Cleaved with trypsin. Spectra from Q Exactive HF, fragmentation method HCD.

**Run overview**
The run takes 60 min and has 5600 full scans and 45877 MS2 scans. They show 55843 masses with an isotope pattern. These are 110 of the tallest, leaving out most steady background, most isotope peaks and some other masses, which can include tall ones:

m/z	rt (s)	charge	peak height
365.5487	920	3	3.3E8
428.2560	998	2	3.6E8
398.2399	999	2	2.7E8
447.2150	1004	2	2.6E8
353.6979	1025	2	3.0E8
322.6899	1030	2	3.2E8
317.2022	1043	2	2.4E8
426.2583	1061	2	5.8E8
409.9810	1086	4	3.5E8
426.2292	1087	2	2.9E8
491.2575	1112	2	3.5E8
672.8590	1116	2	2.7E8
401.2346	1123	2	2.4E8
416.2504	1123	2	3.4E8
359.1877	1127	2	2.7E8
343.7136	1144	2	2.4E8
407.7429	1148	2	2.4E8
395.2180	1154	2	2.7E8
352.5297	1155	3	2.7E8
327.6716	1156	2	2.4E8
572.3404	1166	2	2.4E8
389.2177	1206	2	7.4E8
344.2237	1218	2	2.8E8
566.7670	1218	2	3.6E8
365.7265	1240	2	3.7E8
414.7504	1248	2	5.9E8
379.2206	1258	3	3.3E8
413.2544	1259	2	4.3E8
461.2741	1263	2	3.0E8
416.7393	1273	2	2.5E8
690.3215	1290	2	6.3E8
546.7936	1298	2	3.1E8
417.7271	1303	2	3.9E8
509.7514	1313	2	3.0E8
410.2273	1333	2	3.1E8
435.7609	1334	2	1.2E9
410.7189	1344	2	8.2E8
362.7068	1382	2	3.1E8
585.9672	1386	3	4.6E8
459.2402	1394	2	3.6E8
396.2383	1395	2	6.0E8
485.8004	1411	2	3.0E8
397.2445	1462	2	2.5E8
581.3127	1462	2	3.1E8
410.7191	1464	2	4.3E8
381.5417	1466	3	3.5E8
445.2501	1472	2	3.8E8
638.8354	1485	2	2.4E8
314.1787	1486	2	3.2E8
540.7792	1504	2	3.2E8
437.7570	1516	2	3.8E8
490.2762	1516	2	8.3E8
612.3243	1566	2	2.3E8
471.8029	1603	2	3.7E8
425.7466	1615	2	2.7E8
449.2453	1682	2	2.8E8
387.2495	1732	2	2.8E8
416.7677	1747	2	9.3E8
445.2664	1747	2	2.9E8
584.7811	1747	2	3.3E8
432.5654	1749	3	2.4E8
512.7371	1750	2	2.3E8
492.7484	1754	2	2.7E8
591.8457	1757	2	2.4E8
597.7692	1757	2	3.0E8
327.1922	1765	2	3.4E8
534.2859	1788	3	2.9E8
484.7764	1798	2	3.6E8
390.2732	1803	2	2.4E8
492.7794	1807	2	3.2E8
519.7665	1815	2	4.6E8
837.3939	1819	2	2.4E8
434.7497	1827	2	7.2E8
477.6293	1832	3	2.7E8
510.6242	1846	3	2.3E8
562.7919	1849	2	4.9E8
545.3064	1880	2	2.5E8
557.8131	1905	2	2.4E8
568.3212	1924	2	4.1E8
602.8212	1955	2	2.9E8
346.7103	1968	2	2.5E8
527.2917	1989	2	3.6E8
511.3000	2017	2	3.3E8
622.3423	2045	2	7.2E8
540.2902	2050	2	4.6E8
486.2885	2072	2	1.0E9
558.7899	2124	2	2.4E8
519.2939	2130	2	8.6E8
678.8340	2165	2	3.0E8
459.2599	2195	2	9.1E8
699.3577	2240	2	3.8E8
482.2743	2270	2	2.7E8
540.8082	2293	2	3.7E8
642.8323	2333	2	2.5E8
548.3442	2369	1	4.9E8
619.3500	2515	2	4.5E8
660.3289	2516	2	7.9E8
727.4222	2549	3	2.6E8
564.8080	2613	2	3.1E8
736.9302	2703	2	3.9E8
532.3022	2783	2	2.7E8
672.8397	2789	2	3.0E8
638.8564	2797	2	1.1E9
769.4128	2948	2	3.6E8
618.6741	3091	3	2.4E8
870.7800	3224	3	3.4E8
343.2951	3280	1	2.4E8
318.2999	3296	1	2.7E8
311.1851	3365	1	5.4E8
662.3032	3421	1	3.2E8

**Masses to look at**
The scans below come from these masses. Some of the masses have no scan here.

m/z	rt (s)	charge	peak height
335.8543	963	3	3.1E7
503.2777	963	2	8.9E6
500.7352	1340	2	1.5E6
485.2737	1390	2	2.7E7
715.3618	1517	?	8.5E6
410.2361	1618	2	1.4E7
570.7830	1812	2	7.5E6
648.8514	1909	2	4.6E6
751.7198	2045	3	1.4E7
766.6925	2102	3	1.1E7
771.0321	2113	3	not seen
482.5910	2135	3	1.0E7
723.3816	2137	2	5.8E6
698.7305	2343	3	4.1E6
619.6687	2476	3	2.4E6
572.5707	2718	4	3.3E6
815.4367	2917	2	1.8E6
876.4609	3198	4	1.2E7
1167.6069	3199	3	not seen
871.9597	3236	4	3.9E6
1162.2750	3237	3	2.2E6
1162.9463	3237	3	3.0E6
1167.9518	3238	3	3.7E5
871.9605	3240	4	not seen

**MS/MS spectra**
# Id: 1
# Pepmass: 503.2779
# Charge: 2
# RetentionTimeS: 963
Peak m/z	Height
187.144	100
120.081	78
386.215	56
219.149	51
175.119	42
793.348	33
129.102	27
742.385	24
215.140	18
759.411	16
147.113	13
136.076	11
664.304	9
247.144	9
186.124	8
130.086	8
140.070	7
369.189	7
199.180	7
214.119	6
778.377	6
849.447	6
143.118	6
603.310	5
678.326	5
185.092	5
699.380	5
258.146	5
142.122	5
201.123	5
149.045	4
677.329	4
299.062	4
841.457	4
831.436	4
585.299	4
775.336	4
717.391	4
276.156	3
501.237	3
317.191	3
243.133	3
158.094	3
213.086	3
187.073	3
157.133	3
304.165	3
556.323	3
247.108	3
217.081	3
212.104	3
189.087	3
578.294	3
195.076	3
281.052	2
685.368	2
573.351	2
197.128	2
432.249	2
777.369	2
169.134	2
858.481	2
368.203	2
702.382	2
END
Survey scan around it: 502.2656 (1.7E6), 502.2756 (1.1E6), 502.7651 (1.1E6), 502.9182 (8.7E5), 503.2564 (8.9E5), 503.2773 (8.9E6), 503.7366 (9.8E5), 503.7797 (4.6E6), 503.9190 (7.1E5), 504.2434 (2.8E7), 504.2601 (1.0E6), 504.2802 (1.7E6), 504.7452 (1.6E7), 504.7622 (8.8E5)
Sequence: FVGEEIRR (99%)
Ions assigned: imm. F = 120.08, a2 = 219.15, y1 = 175.12, y6-NH3 = 742.39, y6 = 759.41, b2 = 247.14, y7-NH3 = 841.46, b7 = 831.44, y1-NH3 = 158.09, b3 = 304.17, y4-NH3 = 556.32, y5-NH3 = 685.37, y4 = 573.35, y7 = 858.48, y5 = 702.38

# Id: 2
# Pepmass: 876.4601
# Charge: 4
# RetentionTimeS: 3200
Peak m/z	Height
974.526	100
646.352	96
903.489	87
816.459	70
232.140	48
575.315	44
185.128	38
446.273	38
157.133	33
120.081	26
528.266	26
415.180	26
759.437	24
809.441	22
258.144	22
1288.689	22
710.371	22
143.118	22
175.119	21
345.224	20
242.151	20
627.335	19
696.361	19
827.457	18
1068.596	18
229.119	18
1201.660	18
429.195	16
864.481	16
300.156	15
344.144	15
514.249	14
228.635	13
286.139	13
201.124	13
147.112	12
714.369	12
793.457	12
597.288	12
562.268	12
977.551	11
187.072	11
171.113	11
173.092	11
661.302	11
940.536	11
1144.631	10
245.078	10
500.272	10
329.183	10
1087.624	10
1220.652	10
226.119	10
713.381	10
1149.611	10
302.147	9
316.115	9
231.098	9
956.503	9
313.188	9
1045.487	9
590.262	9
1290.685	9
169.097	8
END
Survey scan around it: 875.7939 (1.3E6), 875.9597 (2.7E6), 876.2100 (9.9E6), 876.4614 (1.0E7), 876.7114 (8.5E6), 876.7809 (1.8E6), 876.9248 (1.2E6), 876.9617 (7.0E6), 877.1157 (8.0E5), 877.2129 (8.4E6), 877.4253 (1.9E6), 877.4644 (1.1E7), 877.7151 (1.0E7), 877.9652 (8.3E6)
Sequence: IADEVVSIIAGLAATEVEGVAGM[+15.9949]SGGIASGIAETLGR isolated at M+2 (99%)
Ions assigned: y10 = 974.53, y6 = 646.35, y9 = 903.49, y8 = 816.46, y2 = 232.14, y5 = 575.32, b2 = 185.13, y4 = 446.27, a2 = 157.13, b5 = 528.27, internal ADEV = 415.18, y7 = 759.44, b8-H2O = 809.44, internal SGI = 258.14, y14 = 1288.69, internal GL-CO = 143.12, y1 = 175.12, y3 = 345.22, internal IAG = 242.15, b6 = 627.34, b7-H2O = 696.36, b8 = 827.46, b11 = 1068.60, internal EV = 229.12, y13 = 1201.66, b4 = 429.20, b3 = 300.16, internal DEV = 344.14, internal VEG = 286.14, internal SI = 201.12, b7 = 714.37, internal AD = 187.07, internal GL = 171.11, internal AT = 173.09, b9 = 940.54, y12 = 1144.63, internal DE = 245.08, a5 = 500.27, internal GIAS = 329.18, internal ADE = 316.12, internal TE = 231.10, internal AGLA = 313.19

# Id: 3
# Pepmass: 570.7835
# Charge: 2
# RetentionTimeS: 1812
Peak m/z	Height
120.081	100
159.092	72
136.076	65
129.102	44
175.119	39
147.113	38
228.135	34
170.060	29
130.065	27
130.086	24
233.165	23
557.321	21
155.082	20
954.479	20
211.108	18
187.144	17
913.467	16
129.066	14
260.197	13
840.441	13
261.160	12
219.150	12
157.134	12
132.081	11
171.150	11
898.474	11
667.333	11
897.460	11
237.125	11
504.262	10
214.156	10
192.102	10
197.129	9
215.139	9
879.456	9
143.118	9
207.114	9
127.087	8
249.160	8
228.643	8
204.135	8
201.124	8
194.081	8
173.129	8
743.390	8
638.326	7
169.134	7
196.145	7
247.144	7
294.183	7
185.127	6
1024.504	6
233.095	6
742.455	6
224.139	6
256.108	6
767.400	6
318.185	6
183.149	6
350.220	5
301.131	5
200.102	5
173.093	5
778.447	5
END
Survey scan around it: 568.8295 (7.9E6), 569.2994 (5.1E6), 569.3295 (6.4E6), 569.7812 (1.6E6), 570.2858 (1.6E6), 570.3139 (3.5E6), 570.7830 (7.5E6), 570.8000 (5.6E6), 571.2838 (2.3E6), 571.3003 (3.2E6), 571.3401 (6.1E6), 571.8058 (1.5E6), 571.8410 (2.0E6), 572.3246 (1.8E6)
Sequence: WGGPGEPWVR (99%)
Ions assigned: imm. W = 159.09, y1 = 175.12, y4 = 557.32, y9 = 954.48, y7 = 840.44, y8 = 897.46, y8-H2O = 879.46, y6 = 743.39, b3 = 301.13

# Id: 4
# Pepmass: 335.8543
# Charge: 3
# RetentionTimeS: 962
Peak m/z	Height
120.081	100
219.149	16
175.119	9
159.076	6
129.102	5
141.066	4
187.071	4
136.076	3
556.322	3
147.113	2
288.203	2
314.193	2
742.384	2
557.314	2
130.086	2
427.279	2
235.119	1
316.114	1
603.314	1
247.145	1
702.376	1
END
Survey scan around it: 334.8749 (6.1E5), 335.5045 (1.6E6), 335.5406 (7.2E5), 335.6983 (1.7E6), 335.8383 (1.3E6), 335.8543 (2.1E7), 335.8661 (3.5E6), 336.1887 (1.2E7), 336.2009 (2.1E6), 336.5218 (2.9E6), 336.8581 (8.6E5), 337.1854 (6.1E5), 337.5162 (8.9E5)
The same neutral mass as scan 1, at another charge and at about the same time. Shared peaks include scan 1's b2, y1 and y5.
Sequence: FVGEEIRR (90%)
Ions assigned: imm. F = 120.08, a2 = 219.15, y1 = 175.12, internal GE-CO = 159.08, internal GE = 187.07, y4-NH3 = 556.32, y2-NH3 = 314.19, y6-NH3 = 742.38, y3-NH3 = 427.28, internal GEE = 316.11, b2 = 247.15, y5 = 702.38

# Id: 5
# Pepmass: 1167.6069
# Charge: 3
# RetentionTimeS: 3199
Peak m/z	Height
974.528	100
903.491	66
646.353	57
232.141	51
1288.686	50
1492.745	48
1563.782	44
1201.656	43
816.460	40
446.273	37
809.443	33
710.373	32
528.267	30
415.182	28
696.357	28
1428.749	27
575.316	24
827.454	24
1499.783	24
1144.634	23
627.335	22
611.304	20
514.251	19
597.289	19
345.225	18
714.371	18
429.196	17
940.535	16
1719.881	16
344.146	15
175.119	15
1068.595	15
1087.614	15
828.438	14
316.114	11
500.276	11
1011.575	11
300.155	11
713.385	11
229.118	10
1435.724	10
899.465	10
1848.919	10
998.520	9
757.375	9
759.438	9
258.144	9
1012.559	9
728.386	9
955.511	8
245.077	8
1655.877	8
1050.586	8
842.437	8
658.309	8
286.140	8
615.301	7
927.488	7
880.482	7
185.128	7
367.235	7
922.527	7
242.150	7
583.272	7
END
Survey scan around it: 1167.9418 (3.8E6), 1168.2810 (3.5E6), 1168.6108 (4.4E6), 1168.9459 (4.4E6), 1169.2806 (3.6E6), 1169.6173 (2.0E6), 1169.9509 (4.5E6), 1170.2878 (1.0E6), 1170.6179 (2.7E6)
Sequence: IADEVVSIIAGLAATEVEGVAGM[+15.9949]SGGIASGIAETLGR (99%)
Ions assigned: y10 = 974.53, y9 = 903.49, y6 = 646.35, y2 = 232.14, y14 = 1288.69, y16 = 1492.75, y17 = 1563.78, y13 = 1201.66, y8 = 816.46, y4 = 446.27, b8-H2O = 809.44, b5 = 528.27, internal ADEV = 415.18, b7-H2O = 696.36, y31-H2O(2+) = 1428.75, y5 = 575.32, b8 = 827.45, y17-CH4SO = 1499.78, y12 = 1144.63, b6 = 627.34, y3 = 345.23, b7 = 714.37, b4 = 429.20, b9 = 940.54, y19 = 1719.88, internal DEV = 344.15, y1 = 175.12, b11 = 1068.60, y11 = 1087.61, internal ADE = 316.11, a5 = 500.28, b10 = 1011.58, b3 = 300.16, internal EV = 229.12, y15 = 1435.72, y20 = 1848.92, y7 = 759.44, internal SGI = 258.14, internal DE = 245.08, y19-CH4SO = 1655.88, b11-H2O = 1050.59, internal VEG = 286.14, b2 = 185.13, b9-H2O = 922.53, internal IAG = 242.15

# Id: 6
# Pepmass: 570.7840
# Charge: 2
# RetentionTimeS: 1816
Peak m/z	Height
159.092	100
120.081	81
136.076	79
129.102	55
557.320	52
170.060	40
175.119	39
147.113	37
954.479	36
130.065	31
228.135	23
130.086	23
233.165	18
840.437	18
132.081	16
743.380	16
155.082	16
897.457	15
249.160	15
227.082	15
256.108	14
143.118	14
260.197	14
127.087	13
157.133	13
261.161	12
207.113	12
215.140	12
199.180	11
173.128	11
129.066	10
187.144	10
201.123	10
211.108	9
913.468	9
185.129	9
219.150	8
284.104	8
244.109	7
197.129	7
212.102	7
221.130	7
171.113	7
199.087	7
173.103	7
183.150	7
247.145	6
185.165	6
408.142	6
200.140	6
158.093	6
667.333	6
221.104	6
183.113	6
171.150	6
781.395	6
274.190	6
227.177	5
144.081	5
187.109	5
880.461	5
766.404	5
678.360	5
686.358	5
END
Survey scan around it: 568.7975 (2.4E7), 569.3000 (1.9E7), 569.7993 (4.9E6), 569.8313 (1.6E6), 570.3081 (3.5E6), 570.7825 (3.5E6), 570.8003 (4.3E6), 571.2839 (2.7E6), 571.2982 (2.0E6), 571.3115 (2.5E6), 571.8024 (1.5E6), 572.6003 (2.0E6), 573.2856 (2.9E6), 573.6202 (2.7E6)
Same precursor as scan 3 and at about the same time. The peaks in common include scan 3's y1, y4, y6, y7, y8 and y9.
Sequence: WGGPGEPWVR (99%)
Ions assigned: imm. W = 159.09, y4 = 557.32, y1 = 175.12, y9 = 954.48, y7 = 840.44, y6 = 743.38, y8 = 897.46, b2 = 244.11, internal GGP = 212.10, y1-NH3 = 158.09, y2 = 274.19, y5 = 686.36

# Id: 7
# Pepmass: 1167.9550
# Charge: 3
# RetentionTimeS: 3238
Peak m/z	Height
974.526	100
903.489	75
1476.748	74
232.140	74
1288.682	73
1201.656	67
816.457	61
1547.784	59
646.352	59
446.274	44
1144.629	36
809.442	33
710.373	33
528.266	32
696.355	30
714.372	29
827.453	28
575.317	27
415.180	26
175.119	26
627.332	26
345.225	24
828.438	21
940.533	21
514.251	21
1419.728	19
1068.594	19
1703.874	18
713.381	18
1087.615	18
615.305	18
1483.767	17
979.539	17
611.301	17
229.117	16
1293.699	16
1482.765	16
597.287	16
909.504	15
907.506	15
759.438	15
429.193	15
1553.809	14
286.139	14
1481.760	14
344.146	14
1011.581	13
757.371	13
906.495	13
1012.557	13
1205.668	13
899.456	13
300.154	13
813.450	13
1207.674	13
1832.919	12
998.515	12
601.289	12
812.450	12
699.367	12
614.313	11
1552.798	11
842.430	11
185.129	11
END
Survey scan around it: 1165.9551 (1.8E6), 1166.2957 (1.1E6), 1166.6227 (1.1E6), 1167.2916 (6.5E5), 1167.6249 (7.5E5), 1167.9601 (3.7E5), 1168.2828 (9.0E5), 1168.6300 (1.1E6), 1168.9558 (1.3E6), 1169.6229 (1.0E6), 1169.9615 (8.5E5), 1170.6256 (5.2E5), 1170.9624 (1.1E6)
Sequence: IADEVVSIIAGLAATEVEGVAGM[+15.9949]SGGIASGIAETLGR isolated at M+1 (90%)
Ions assigned: y10 = 974.53, y9 = 903.49, y2 = 232.14, y14 = 1288.68, y13 = 1201.66, y8 = 816.46, y6 = 646.35, y4 = 446.27, y12 = 1144.63, b8-H2O = 809.44, b5 = 528.27, b7-H2O = 696.36, b7 = 714.37, b8 = 827.45, y5 = 575.32, internal ADEV = 415.18, y1 = 175.12, b6 = 627.33, y3 = 345.23, b9 = 940.53, b11 = 1068.59, y11 = 1087.62, internal EV = 229.12, y7 = 759.44, b4 = 429.19, internal VEG = 286.14, internal DEV = 344.15, b10 = 1011.58, b3 = 300.15, b2 = 185.13

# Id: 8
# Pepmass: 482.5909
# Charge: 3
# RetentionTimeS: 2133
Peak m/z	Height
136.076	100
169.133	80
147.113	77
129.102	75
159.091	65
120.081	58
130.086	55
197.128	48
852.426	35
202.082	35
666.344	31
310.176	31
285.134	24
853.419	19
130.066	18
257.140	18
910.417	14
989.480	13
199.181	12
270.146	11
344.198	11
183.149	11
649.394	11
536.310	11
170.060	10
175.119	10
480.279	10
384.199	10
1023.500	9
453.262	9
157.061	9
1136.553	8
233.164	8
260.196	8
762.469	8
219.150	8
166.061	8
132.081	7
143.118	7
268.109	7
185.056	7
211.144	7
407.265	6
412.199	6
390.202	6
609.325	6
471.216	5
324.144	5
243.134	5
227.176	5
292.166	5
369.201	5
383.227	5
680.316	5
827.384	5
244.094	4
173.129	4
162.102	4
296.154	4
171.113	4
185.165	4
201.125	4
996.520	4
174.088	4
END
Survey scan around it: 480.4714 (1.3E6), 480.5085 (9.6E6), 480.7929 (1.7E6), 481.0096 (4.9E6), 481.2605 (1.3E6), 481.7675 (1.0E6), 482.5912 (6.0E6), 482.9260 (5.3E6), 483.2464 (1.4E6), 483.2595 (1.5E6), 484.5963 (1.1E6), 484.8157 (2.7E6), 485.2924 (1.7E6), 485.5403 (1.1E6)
Sequence: IPVFHWGEGLYK (99%)
Ions assigned: imm. Y = 136.08, internal PV-CO = 169.13, y1 = 147.11, y1-H2O = 129.10, imm. W = 159.09, imm. F = 120.08, y1-NH3 = 130.09, internal PV = 197.13, y7 = 852.43, y6 = 666.34, y2 = 310.18, internal FH = 285.13, internal FH-CO = 257.14, y8 = 989.48, internal PVF = 344.20, a2 = 183.15, y4 = 480.28, b9 = 1023.50, y9 = 1136.55, internal GL-CO = 143.12, b2 = 211.14, y5 = 609.33, internal FHW = 471.22, internal HW = 324.14, y2-H2O = 292.17, internal GEG = 244.09, internal GL = 171.11

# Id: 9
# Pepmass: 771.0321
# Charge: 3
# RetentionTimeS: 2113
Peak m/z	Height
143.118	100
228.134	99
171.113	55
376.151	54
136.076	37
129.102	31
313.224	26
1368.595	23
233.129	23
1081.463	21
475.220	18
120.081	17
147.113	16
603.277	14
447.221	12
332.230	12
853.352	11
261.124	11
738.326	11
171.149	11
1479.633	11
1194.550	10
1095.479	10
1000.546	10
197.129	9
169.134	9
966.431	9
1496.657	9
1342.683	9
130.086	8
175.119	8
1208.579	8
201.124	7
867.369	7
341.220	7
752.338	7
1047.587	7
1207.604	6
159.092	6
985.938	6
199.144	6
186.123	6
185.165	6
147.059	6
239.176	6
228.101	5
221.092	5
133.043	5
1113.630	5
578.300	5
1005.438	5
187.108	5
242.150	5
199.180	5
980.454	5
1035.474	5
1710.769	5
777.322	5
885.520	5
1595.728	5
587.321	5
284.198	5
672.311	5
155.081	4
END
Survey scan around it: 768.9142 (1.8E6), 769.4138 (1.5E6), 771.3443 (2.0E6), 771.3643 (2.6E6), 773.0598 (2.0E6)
Sequence: AVGLPYDVQC[+71.0371]IDIDC[+57.0215]MDGKK (90%)
Ions assigned: a2 = 143.12, b3 = 228.13, b2 = 171.11, internal PYD = 376.15, imm. Y = 136.08, y1-H2O = 129.10, a4 = 313.22, y11 = 1368.60, internal PY-CO = 233.13, y9 = 1081.46, internal PYDV = 475.22, y1 = 147.11, internal PYDVQ = 603.28, y3 = 332.23, y7 = 853.35, internal PY = 261.12, y6 = 738.33, y12-NH3 = 1479.63, y10 = 1194.55, y8 = 966.43, y12 = 1496.66, y1-NH3 = 130.09, b4 = 341.22, y16(2+) = 985.94, internal GK = 186.12, imm. C(cam) = 133.04, y5 = 578.30, y14 = 1710.77, internal PYDVQC[+71.0371] = 777.32, y13 = 1595.73

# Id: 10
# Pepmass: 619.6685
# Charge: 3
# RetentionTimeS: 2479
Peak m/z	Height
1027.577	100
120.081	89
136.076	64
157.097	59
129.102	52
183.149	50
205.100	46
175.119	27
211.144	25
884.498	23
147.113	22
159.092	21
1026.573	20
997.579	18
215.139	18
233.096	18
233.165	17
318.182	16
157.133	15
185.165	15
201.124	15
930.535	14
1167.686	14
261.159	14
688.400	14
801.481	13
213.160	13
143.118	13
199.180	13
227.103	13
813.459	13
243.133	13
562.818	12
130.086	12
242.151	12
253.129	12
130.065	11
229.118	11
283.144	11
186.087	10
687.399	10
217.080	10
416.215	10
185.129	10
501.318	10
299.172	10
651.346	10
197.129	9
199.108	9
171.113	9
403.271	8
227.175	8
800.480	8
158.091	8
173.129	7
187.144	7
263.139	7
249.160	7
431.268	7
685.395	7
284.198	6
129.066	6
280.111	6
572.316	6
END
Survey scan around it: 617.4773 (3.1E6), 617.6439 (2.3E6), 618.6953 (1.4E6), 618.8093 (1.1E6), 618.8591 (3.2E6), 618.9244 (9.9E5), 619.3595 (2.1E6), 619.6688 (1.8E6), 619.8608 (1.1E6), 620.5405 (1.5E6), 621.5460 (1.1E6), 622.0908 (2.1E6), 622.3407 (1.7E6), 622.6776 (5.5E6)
Sequence: TMTDLQGLLAQLRPGDK (99%)
Ions assigned: y1-H2O = 129.10, a2 = 205.10, y8 = 884.50, y1 = 147.11, y9 = 997.58, b2 = 233.10, y11 = 1167.69, y7 = 813.46, y1-NH3 = 130.09, y4 = 416.22, y6 = 685.40, y5 = 572.32
Probably co-isolated: LPPELWGVLGR [z=2] - y1 = 175.12, b2 = 211.14, y5 = 501.32, y6 = 687.40, y7 = 800.48, y9 = 1026.57

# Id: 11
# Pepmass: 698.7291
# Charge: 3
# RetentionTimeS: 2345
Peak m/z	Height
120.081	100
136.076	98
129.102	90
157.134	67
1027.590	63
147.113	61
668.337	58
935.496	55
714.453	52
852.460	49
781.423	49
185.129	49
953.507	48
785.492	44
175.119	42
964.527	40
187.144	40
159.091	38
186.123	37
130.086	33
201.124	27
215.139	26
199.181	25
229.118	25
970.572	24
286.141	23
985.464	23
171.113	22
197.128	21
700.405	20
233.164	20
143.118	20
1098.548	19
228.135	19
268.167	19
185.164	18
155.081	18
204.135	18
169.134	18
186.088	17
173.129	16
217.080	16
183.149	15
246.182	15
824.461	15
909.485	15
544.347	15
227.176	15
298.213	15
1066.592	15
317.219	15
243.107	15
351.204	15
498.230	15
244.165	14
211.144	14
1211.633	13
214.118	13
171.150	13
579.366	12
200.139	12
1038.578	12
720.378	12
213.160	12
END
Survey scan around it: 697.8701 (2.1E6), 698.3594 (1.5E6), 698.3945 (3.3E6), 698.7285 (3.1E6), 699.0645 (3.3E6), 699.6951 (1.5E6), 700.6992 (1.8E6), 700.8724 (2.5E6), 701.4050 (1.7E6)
Sequence: ERPDGLLATLGGQAGLNLAVK isolated at M+1 (99%)
Ions assigned: y1-H2O = 129.10, y11 = 1027.59, y1 = 147.11, b6 = 668.34, b9-H2O = 935.50, y7 = 714.45, b8 = 852.46, b7 = 781.42, b9 = 953.51, y8 = 785.49, y1-NH3 = 130.09, y10 = 970.57, internal DGL = 286.14, internal LGG = 228.14, y2 = 246.18, a8 = 824.46, y5 = 544.35, internal LLA = 298.21, b10 = 1066.59, y3 = 317.22, internal GGQ = 243.11, b4 = 498.23

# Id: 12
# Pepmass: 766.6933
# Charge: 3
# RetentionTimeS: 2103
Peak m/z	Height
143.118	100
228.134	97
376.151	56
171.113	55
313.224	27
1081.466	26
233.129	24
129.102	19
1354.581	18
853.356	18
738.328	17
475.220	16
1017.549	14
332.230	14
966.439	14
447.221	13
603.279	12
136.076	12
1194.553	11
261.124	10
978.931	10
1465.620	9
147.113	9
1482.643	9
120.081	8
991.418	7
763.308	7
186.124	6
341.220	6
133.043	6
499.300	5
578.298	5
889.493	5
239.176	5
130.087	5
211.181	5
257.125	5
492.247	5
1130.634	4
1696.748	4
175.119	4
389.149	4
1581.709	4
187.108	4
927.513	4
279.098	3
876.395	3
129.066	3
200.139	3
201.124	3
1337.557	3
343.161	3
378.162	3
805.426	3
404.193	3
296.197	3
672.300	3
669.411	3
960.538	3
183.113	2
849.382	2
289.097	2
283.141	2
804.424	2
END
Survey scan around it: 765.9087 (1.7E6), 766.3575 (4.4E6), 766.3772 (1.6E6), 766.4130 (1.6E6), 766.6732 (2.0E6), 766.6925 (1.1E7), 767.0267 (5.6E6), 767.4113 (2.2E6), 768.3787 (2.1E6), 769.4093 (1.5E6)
Sequence: AVGLPYDVQC[+57.0215]IDIDC[+57.0215]MDGKK isolated at M+1 (99%)
Ions assigned: a2 = 143.12, b3 = 228.13, internal PYD = 376.15, b2 = 171.11, a4 = 313.22, y9 = 1081.47, internal PY-CO = 233.13, y1-H2O = 129.10, y11 = 1354.58, y7 = 853.36, y6 = 738.33, internal PYDV = 475.22, y3 = 332.23, y8 = 966.44, internal PYDVQ = 603.28, imm. Y = 136.08, y10 = 1194.55, internal PY = 261.12, y16(2+) = 978.93, y12-NH3 = 1465.62, y1 = 147.11, y12 = 1482.64, internal PYDVQC[+57.0215] = 763.31, internal GK = 186.12, b4 = 341.22, imm. C(cam) = 133.04, y5 = 578.30, y1-NH3 = 130.09, y14 = 1696.75, internal C[+57.0215]ID = 389.15, y13 = 1581.71, internal YD = 279.10, a3 = 200.14, y11-NH3 = 1337.56, internal DVQ = 343.16, internal QC[+57.0215] = 289.10

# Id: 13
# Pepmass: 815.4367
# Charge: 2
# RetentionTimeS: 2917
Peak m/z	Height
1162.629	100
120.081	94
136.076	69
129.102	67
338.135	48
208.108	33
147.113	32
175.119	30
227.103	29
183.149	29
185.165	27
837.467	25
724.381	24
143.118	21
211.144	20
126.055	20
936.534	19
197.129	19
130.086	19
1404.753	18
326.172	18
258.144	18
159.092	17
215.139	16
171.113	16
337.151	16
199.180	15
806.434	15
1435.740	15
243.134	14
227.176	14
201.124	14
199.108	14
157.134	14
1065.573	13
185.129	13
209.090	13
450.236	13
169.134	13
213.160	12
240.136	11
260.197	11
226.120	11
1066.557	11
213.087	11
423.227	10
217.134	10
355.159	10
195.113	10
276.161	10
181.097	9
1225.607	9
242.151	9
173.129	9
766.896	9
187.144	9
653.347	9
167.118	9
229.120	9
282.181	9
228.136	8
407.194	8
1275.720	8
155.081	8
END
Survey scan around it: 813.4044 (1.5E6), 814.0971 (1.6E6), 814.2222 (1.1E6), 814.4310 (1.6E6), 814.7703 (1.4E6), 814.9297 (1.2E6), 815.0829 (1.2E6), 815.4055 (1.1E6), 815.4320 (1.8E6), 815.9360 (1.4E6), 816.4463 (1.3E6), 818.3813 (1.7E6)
Sequence: QPELPEVIAMLSFR (99%)
Ions assigned: y10 = 1162.63, imm. F = 120.08, b3-NH3 = 338.14, b2-H2O = 208.11, y1 = 175.12, y7 = 837.47, y6 = 724.38, y8 = 936.53, y12 = 1404.75, internal PEV = 326.17, b3-H2O = 337.15, precursor-H2O(2+) = 806.43, y9 = 1065.57, b2-NH3 = 209.09, b4-H2O = 450.24, b2 = 226.12, b3 = 355.16, y5 = 653.35, y11 = 1275.72

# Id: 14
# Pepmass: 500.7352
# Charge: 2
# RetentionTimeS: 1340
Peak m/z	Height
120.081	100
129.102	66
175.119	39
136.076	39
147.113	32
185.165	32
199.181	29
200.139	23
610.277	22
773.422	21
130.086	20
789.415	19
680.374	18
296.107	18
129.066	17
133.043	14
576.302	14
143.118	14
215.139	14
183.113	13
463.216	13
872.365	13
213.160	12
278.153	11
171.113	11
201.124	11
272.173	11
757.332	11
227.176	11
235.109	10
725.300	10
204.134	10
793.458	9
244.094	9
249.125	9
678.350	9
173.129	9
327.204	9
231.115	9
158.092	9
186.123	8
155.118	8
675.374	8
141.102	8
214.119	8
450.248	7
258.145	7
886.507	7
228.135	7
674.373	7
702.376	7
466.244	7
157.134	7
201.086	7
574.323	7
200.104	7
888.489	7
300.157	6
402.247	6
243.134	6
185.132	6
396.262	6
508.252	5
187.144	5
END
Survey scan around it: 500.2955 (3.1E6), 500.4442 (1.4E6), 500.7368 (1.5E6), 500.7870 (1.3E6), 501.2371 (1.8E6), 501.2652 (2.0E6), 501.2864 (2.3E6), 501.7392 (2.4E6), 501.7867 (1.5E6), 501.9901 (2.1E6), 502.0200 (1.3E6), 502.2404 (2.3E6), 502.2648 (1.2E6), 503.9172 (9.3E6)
Sequence: no confident match

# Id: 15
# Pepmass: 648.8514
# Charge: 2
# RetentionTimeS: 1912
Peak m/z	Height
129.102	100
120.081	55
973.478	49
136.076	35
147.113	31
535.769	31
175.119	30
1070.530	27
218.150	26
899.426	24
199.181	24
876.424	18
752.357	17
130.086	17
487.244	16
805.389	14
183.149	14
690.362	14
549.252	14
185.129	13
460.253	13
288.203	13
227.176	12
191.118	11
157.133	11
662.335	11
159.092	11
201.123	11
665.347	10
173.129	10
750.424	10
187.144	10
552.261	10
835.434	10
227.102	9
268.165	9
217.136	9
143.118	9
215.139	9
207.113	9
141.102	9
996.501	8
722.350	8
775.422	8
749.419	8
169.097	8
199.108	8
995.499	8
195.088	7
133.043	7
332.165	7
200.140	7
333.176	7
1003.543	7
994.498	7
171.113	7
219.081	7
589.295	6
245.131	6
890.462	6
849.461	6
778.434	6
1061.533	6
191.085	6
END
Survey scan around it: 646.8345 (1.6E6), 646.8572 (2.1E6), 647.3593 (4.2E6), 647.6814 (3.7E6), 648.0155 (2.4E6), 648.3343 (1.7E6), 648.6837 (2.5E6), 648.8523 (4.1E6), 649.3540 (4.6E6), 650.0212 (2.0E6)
Sequence: ILPPADLC[+57.0215]ELR (98%)
Ions assigned: y8 = 973.48, y9(2+) = 535.77, y1 = 175.12, y9 = 1070.53, a2 = 199.18, y7 = 876.42, y8(2+) = 487.24, y6 = 805.39, y5 = 690.36, y2 = 288.20, b2 = 227.18, imm. C(cam) = 133.04

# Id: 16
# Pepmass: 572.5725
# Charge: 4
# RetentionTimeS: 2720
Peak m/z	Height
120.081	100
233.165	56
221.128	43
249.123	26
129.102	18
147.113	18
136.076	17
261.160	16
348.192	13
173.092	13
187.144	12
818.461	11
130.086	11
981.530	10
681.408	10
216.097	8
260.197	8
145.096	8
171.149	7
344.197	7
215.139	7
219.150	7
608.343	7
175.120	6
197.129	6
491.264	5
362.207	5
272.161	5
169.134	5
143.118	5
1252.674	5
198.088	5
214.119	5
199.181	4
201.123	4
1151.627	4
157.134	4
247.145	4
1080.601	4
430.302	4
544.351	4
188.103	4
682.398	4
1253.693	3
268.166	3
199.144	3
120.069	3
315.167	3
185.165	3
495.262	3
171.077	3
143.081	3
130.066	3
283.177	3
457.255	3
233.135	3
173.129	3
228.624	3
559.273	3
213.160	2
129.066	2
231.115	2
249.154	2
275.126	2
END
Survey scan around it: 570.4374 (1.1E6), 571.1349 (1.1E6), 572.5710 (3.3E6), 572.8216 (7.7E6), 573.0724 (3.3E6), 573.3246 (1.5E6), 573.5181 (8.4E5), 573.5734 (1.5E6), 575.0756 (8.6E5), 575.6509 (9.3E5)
Sequence: FITFVVNTLTAVYHHNGLLK (99%)
Ions assigned: imm. F = 120.08, a2 = 233.17, internal TF-CO = 221.13, internal TF = 249.12, y1-H2O = 129.10, y1 = 147.11, imm. Y = 136.08, b2 = 261.16, internal TFV = 348.19, internal TA = 173.09, y3(2+) = 187.14, y7 = 818.46, y1-NH3 = 130.09, y8 = 981.53, y6 = 681.41, internal NT = 216.10, y2 = 260.20, internal TA-CO = 145.10, internal VV-CO = 171.15, b3-H2O = 344.20, internal IT = 215.14, internal FV-CO = 219.15, b5 = 608.34, internal IT-H2O = 197.13, y8(2+) = 491.26, b3 = 362.21, internal TAV = 272.16, y11 = 1252.67, internal NT-H2O = 198.09, internal VN = 214.12, y10 = 1151.63, internal FV = 247.15, y9 = 1080.60, y4 = 430.30, y5 = 544.35, internal NT-CO = 188.10, internal VV = 199.14, internal VNT = 315.17, internal TF-H2O = 231.12, internal HH = 275.13

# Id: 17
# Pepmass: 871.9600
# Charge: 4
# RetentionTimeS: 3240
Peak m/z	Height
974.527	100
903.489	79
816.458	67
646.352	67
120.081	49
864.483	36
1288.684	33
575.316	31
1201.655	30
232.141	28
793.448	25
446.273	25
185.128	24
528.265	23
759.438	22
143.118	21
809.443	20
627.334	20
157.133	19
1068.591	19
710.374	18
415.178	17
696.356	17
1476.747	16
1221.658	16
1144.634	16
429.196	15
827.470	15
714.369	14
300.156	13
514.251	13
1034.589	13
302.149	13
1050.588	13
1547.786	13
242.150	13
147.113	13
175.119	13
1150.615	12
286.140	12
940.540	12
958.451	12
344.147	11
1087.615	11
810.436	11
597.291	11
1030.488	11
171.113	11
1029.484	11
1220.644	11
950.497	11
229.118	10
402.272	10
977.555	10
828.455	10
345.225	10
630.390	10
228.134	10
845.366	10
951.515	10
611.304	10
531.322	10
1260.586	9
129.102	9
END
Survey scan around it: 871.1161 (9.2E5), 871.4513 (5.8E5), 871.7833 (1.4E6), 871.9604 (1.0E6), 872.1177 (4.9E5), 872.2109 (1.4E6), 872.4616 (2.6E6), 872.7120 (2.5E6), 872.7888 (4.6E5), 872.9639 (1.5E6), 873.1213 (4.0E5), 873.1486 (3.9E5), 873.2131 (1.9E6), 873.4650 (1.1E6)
Against scan 5, the neutral mass is about 15.99 Da lighter. Shared peaks include that scan's y7, y8, y9, y10, y11, y12, y13 and y14. Shifted by that mass: that scan's y16 to 1476.75, y17 to 1547.79.
Sequence: IADEVVSIIAGLAATEVEGVAGMSGGIASGIAETLGR (99%)
Ions assigned: y10 = 974.53, y9 = 903.49, y8 = 816.46, y6 = 646.35, y14 = 1288.68, y5 = 575.32, y13 = 1201.66, y2 = 232.14, y4 = 446.27, b2 = 185.13, b5 = 528.27, y7 = 759.44, internal GL-CO = 143.12, b8-H2O = 809.44, b6 = 627.33, a2 = 157.13, b11 = 1068.59, y15(2+) = 710.37, b7-H2O = 696.36, y16 = 1476.75, y12 = 1144.63, b4 = 429.20, b7 = 714.37, b3 = 300.16, b11-H2O = 1050.59, y17 = 1547.79, internal IAG = 242.15, y1 = 175.12, internal VEG = 286.14, b9 = 940.54, internal DEV = 344.15, y11 = 1087.62, internal GL = 171.11, internal EV = 229.12, y3 = 345.23, internal GVA = 228.13

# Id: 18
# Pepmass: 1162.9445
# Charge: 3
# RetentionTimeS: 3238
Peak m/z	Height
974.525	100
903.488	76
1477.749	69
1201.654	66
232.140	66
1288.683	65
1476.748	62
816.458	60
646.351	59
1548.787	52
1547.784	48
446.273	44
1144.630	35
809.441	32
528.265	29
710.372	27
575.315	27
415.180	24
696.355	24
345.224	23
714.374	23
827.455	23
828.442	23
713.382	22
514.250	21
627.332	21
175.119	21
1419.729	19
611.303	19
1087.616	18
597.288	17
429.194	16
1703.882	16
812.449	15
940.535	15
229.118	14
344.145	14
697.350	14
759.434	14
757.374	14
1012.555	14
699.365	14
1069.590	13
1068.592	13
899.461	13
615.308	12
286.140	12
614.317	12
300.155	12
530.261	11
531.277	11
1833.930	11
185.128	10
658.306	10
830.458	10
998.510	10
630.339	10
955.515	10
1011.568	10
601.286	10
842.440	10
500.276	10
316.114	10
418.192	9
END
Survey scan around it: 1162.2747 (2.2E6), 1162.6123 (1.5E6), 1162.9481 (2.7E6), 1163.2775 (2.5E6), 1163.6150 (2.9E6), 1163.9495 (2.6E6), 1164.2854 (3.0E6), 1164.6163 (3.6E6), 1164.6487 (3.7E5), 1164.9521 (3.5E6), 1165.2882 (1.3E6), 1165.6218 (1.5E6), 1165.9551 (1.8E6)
Sequence: IADEVVSIIAGLAATEVEGVAGMSGGIASGIAETLGR isolated at M+2 (99%)
Ions assigned: y10 = 974.53, y9 = 903.49, y16 isotope = 1477.75, y13 = 1201.65, y2 = 232.14, y14 = 1288.68, y16 = 1476.75, y8 = 816.46, y6 = 646.35, y17 isotope = 1548.79, y17 = 1547.78, y4 = 446.27, y12 = 1144.63, b8-H2O = 809.44, b5 = 528.27, y15(2+) = 710.37, y5 = 575.32, internal ADEV = 415.18, b7-H2O = 696.36, y3 = 345.22, b8 = 827.46, b6 = 627.33, y1 = 175.12, y15 = 1419.73, y11 = 1087.62, b4 = 429.19, y19 = 1703.88, b9 = 940.54, internal EV = 229.12, internal DEV = 344.15, y7 = 759.43, y11-H2O = 1069.59, b11 = 1068.59, internal VEG = 286.14, b3 = 300.16, b2 = 185.13, b10 = 1011.57, internal ADE = 316.11

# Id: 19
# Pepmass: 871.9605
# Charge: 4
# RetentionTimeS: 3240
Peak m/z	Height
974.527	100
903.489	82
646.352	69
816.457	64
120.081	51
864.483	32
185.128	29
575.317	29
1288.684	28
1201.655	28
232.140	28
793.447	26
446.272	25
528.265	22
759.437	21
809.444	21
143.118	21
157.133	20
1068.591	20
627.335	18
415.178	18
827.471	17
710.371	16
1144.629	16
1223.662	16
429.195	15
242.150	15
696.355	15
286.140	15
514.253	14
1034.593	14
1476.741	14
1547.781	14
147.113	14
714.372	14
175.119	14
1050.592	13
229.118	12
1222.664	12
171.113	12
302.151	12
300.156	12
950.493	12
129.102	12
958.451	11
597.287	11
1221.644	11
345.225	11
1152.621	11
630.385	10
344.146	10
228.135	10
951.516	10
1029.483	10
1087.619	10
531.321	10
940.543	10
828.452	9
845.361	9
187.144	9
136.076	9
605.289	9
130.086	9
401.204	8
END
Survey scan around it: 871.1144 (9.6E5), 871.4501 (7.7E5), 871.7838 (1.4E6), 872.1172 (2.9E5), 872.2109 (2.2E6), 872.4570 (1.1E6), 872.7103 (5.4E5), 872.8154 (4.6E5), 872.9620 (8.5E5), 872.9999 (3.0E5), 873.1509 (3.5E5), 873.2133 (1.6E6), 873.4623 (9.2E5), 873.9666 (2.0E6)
The same precursor as scan 17 and at about the same time. Recurring here: that scan's y10, y11, y12, y13, y14, y15(2+), y16 and y17.
Sequence: IADEVVSIIAGLAATEVEGVAGMSGGIASGIAETLGR (99%)
Ions assigned: y10 = 974.53, y9 = 903.49, y6 = 646.35, y8 = 816.46, b2 = 185.13, y5 = 575.32, y14 = 1288.68, y13 = 1201.66, y2 = 232.14, y4 = 446.27, b5 = 528.27, y7 = 759.44, b8-H2O = 809.44, internal GL-CO = 143.12, a2 = 157.13, b11 = 1068.59, b6 = 627.34, y15(2+) = 710.37, y12 = 1144.63, b4 = 429.20, internal IAG = 242.15, b7-H2O = 696.36, internal VEG = 286.14, y16 = 1476.74, y17 = 1547.78, b7 = 714.37, y1 = 175.12, b11-H2O = 1050.59, internal EV = 229.12, internal GL = 171.11, b3 = 300.16, y3 = 345.23, internal DEV = 344.15, internal GVA = 228.14, y11 = 1087.62, b9 = 940.54, a4 = 401.20

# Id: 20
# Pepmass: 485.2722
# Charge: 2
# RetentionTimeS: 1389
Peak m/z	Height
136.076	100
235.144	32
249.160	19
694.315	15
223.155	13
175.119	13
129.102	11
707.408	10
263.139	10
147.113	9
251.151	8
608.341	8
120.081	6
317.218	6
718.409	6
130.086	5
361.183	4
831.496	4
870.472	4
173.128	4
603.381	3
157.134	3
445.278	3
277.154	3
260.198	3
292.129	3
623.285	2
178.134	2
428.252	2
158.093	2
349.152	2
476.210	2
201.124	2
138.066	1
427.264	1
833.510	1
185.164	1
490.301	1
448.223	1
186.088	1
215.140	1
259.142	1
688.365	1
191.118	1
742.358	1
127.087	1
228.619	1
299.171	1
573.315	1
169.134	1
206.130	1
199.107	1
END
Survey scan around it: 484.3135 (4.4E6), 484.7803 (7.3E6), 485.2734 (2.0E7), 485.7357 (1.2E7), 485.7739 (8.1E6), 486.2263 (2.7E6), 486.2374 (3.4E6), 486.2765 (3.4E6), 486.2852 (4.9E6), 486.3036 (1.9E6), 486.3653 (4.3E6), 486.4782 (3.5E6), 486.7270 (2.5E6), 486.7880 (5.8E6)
Sequence: VYVYQGLK (98%)
Ions assigned: imm. Y = 136.08, a2 = 235.14, y1-H2O = 129.10, y6 = 707.41, b2 = 263.14, y1 = 147.11, y5 = 608.34, y3 = 317.22, y1-NH3 = 130.09, y7 = 870.47, y4 = 445.28, y2 = 260.20, internal YQ = 292.13, y4-NH3 = 428.25, internal QG-CO = 158.09, internal YQG = 349.15, y4-H2O = 427.26, internal QG = 186.09, internal QGL = 299.17

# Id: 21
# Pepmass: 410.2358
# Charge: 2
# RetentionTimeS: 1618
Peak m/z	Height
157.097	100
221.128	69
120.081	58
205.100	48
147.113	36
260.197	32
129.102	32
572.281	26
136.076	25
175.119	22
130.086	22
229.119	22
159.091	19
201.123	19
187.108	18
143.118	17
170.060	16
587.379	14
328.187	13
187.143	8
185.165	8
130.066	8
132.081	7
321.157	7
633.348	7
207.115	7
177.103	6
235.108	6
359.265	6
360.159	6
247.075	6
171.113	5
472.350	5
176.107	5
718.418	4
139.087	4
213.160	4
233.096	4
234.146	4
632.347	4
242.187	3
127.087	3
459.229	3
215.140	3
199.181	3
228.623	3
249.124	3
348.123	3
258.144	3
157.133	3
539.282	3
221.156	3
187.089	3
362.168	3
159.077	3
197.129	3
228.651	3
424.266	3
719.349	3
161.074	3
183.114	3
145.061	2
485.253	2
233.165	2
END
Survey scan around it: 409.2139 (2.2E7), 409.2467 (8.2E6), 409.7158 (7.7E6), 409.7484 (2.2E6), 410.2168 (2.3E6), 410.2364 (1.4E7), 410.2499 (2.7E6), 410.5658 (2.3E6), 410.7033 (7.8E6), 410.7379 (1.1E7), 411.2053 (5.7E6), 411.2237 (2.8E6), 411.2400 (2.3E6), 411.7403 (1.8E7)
Sequence: TMDLVLK (99%)
Ions assigned: a2 = 205.10, y1 = 147.11, y2 = 260.20, y1-H2O = 129.10, y1-NH3 = 130.09, y5 = 587.38, internal DLV = 328.19, y3 = 359.27, internal MDL = 360.16, y4 = 472.35, y6 = 718.42, b2 = 233.10, y2-H2O = 242.19, internal MDLV = 459.23, b3 = 348.12

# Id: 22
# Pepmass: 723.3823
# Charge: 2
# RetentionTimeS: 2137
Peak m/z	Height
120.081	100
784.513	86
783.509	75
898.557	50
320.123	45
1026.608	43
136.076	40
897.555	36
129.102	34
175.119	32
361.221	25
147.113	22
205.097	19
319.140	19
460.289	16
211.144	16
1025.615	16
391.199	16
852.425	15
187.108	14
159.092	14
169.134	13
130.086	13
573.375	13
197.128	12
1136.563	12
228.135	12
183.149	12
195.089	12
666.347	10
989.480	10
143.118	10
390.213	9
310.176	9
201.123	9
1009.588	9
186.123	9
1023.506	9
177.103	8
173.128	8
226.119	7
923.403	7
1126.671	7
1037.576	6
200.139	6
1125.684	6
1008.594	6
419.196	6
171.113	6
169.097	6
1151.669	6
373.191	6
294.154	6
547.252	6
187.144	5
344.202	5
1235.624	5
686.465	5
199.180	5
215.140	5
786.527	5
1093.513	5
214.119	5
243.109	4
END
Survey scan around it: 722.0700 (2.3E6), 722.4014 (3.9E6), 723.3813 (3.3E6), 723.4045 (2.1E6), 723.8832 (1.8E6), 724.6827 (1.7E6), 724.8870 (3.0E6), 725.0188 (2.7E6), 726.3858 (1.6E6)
The same neutral mass as scan 8, at another charge and at about the same time. The peaks in common include scan 8's b2, b9, y1, y2, y6, y7, y8 and y9.
Sequence: IPVFHWGEGLYK (99%)
Ions assigned: imm. F = 120.08, imm. Y = 136.08, y1-H2O = 129.10, y1 = 147.11, b2 = 211.14, y7 = 852.43, imm. W = 159.09, y1-NH3 = 130.09, y9 = 1136.56, a2 = 183.15, y6 = 666.35, y8 = 989.48, y2 = 310.18, b9 = 1023.51, y10 = 1235.62

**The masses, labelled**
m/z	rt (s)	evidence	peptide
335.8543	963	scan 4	FVGEEIRR
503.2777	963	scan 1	FVGEEIRR
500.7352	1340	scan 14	unknown
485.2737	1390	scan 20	VYVYQGLK
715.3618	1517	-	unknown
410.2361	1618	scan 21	TMDLVLK
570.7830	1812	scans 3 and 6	WGGPGEPWVR
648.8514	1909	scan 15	ILPPADLC[+57.0215]ELR
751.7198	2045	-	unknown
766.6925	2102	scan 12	AVGLPYDVQC[+57.0215]IDIDC[+57.0215]MDGKK isolated at M+1
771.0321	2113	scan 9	AVGLPYDVQC[+71.0371]IDIDC[+57.0215]MDGKK
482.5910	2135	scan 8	IPVFHWGEGLYK
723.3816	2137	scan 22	IPVFHWGEGLYK
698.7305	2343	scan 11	ERPDGLLATLGGQAGLNLAVK isolated at M+1
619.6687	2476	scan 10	TMTDLQGLLAQLRPGDK
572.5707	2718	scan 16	FITFVVNTLTAVYHHNGLLK
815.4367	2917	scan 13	QPELPEVIAMLSFR
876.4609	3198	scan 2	IADEVVSIIAGLAATEVEGVAGM[+15.9949]SGGIASGIAETLGR isolated at M+2
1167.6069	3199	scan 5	IADEVVSIIAGLAATEVEGVAGM[+15.9949]SGGIASGIAETLGR
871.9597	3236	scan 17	IADEVVSIIAGLAATEVEGVAGMSGGIASGIAETLGR
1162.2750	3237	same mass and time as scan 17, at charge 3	IADEVVSIIAGLAATEVEGVAGMSGGIASGIAETLGR
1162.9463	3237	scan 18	IADEVVSIIAGLAATEVEGVAGMSGGIASGIAETLGR isolated at M+2
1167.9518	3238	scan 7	IADEVVSIIAGLAATEVEGVAGM[+15.9949]SGGIASGIAETLGR isolated at M+1
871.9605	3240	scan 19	IADEVVSIIAGLAATEVEGVAGMSGGIASGIAETLGR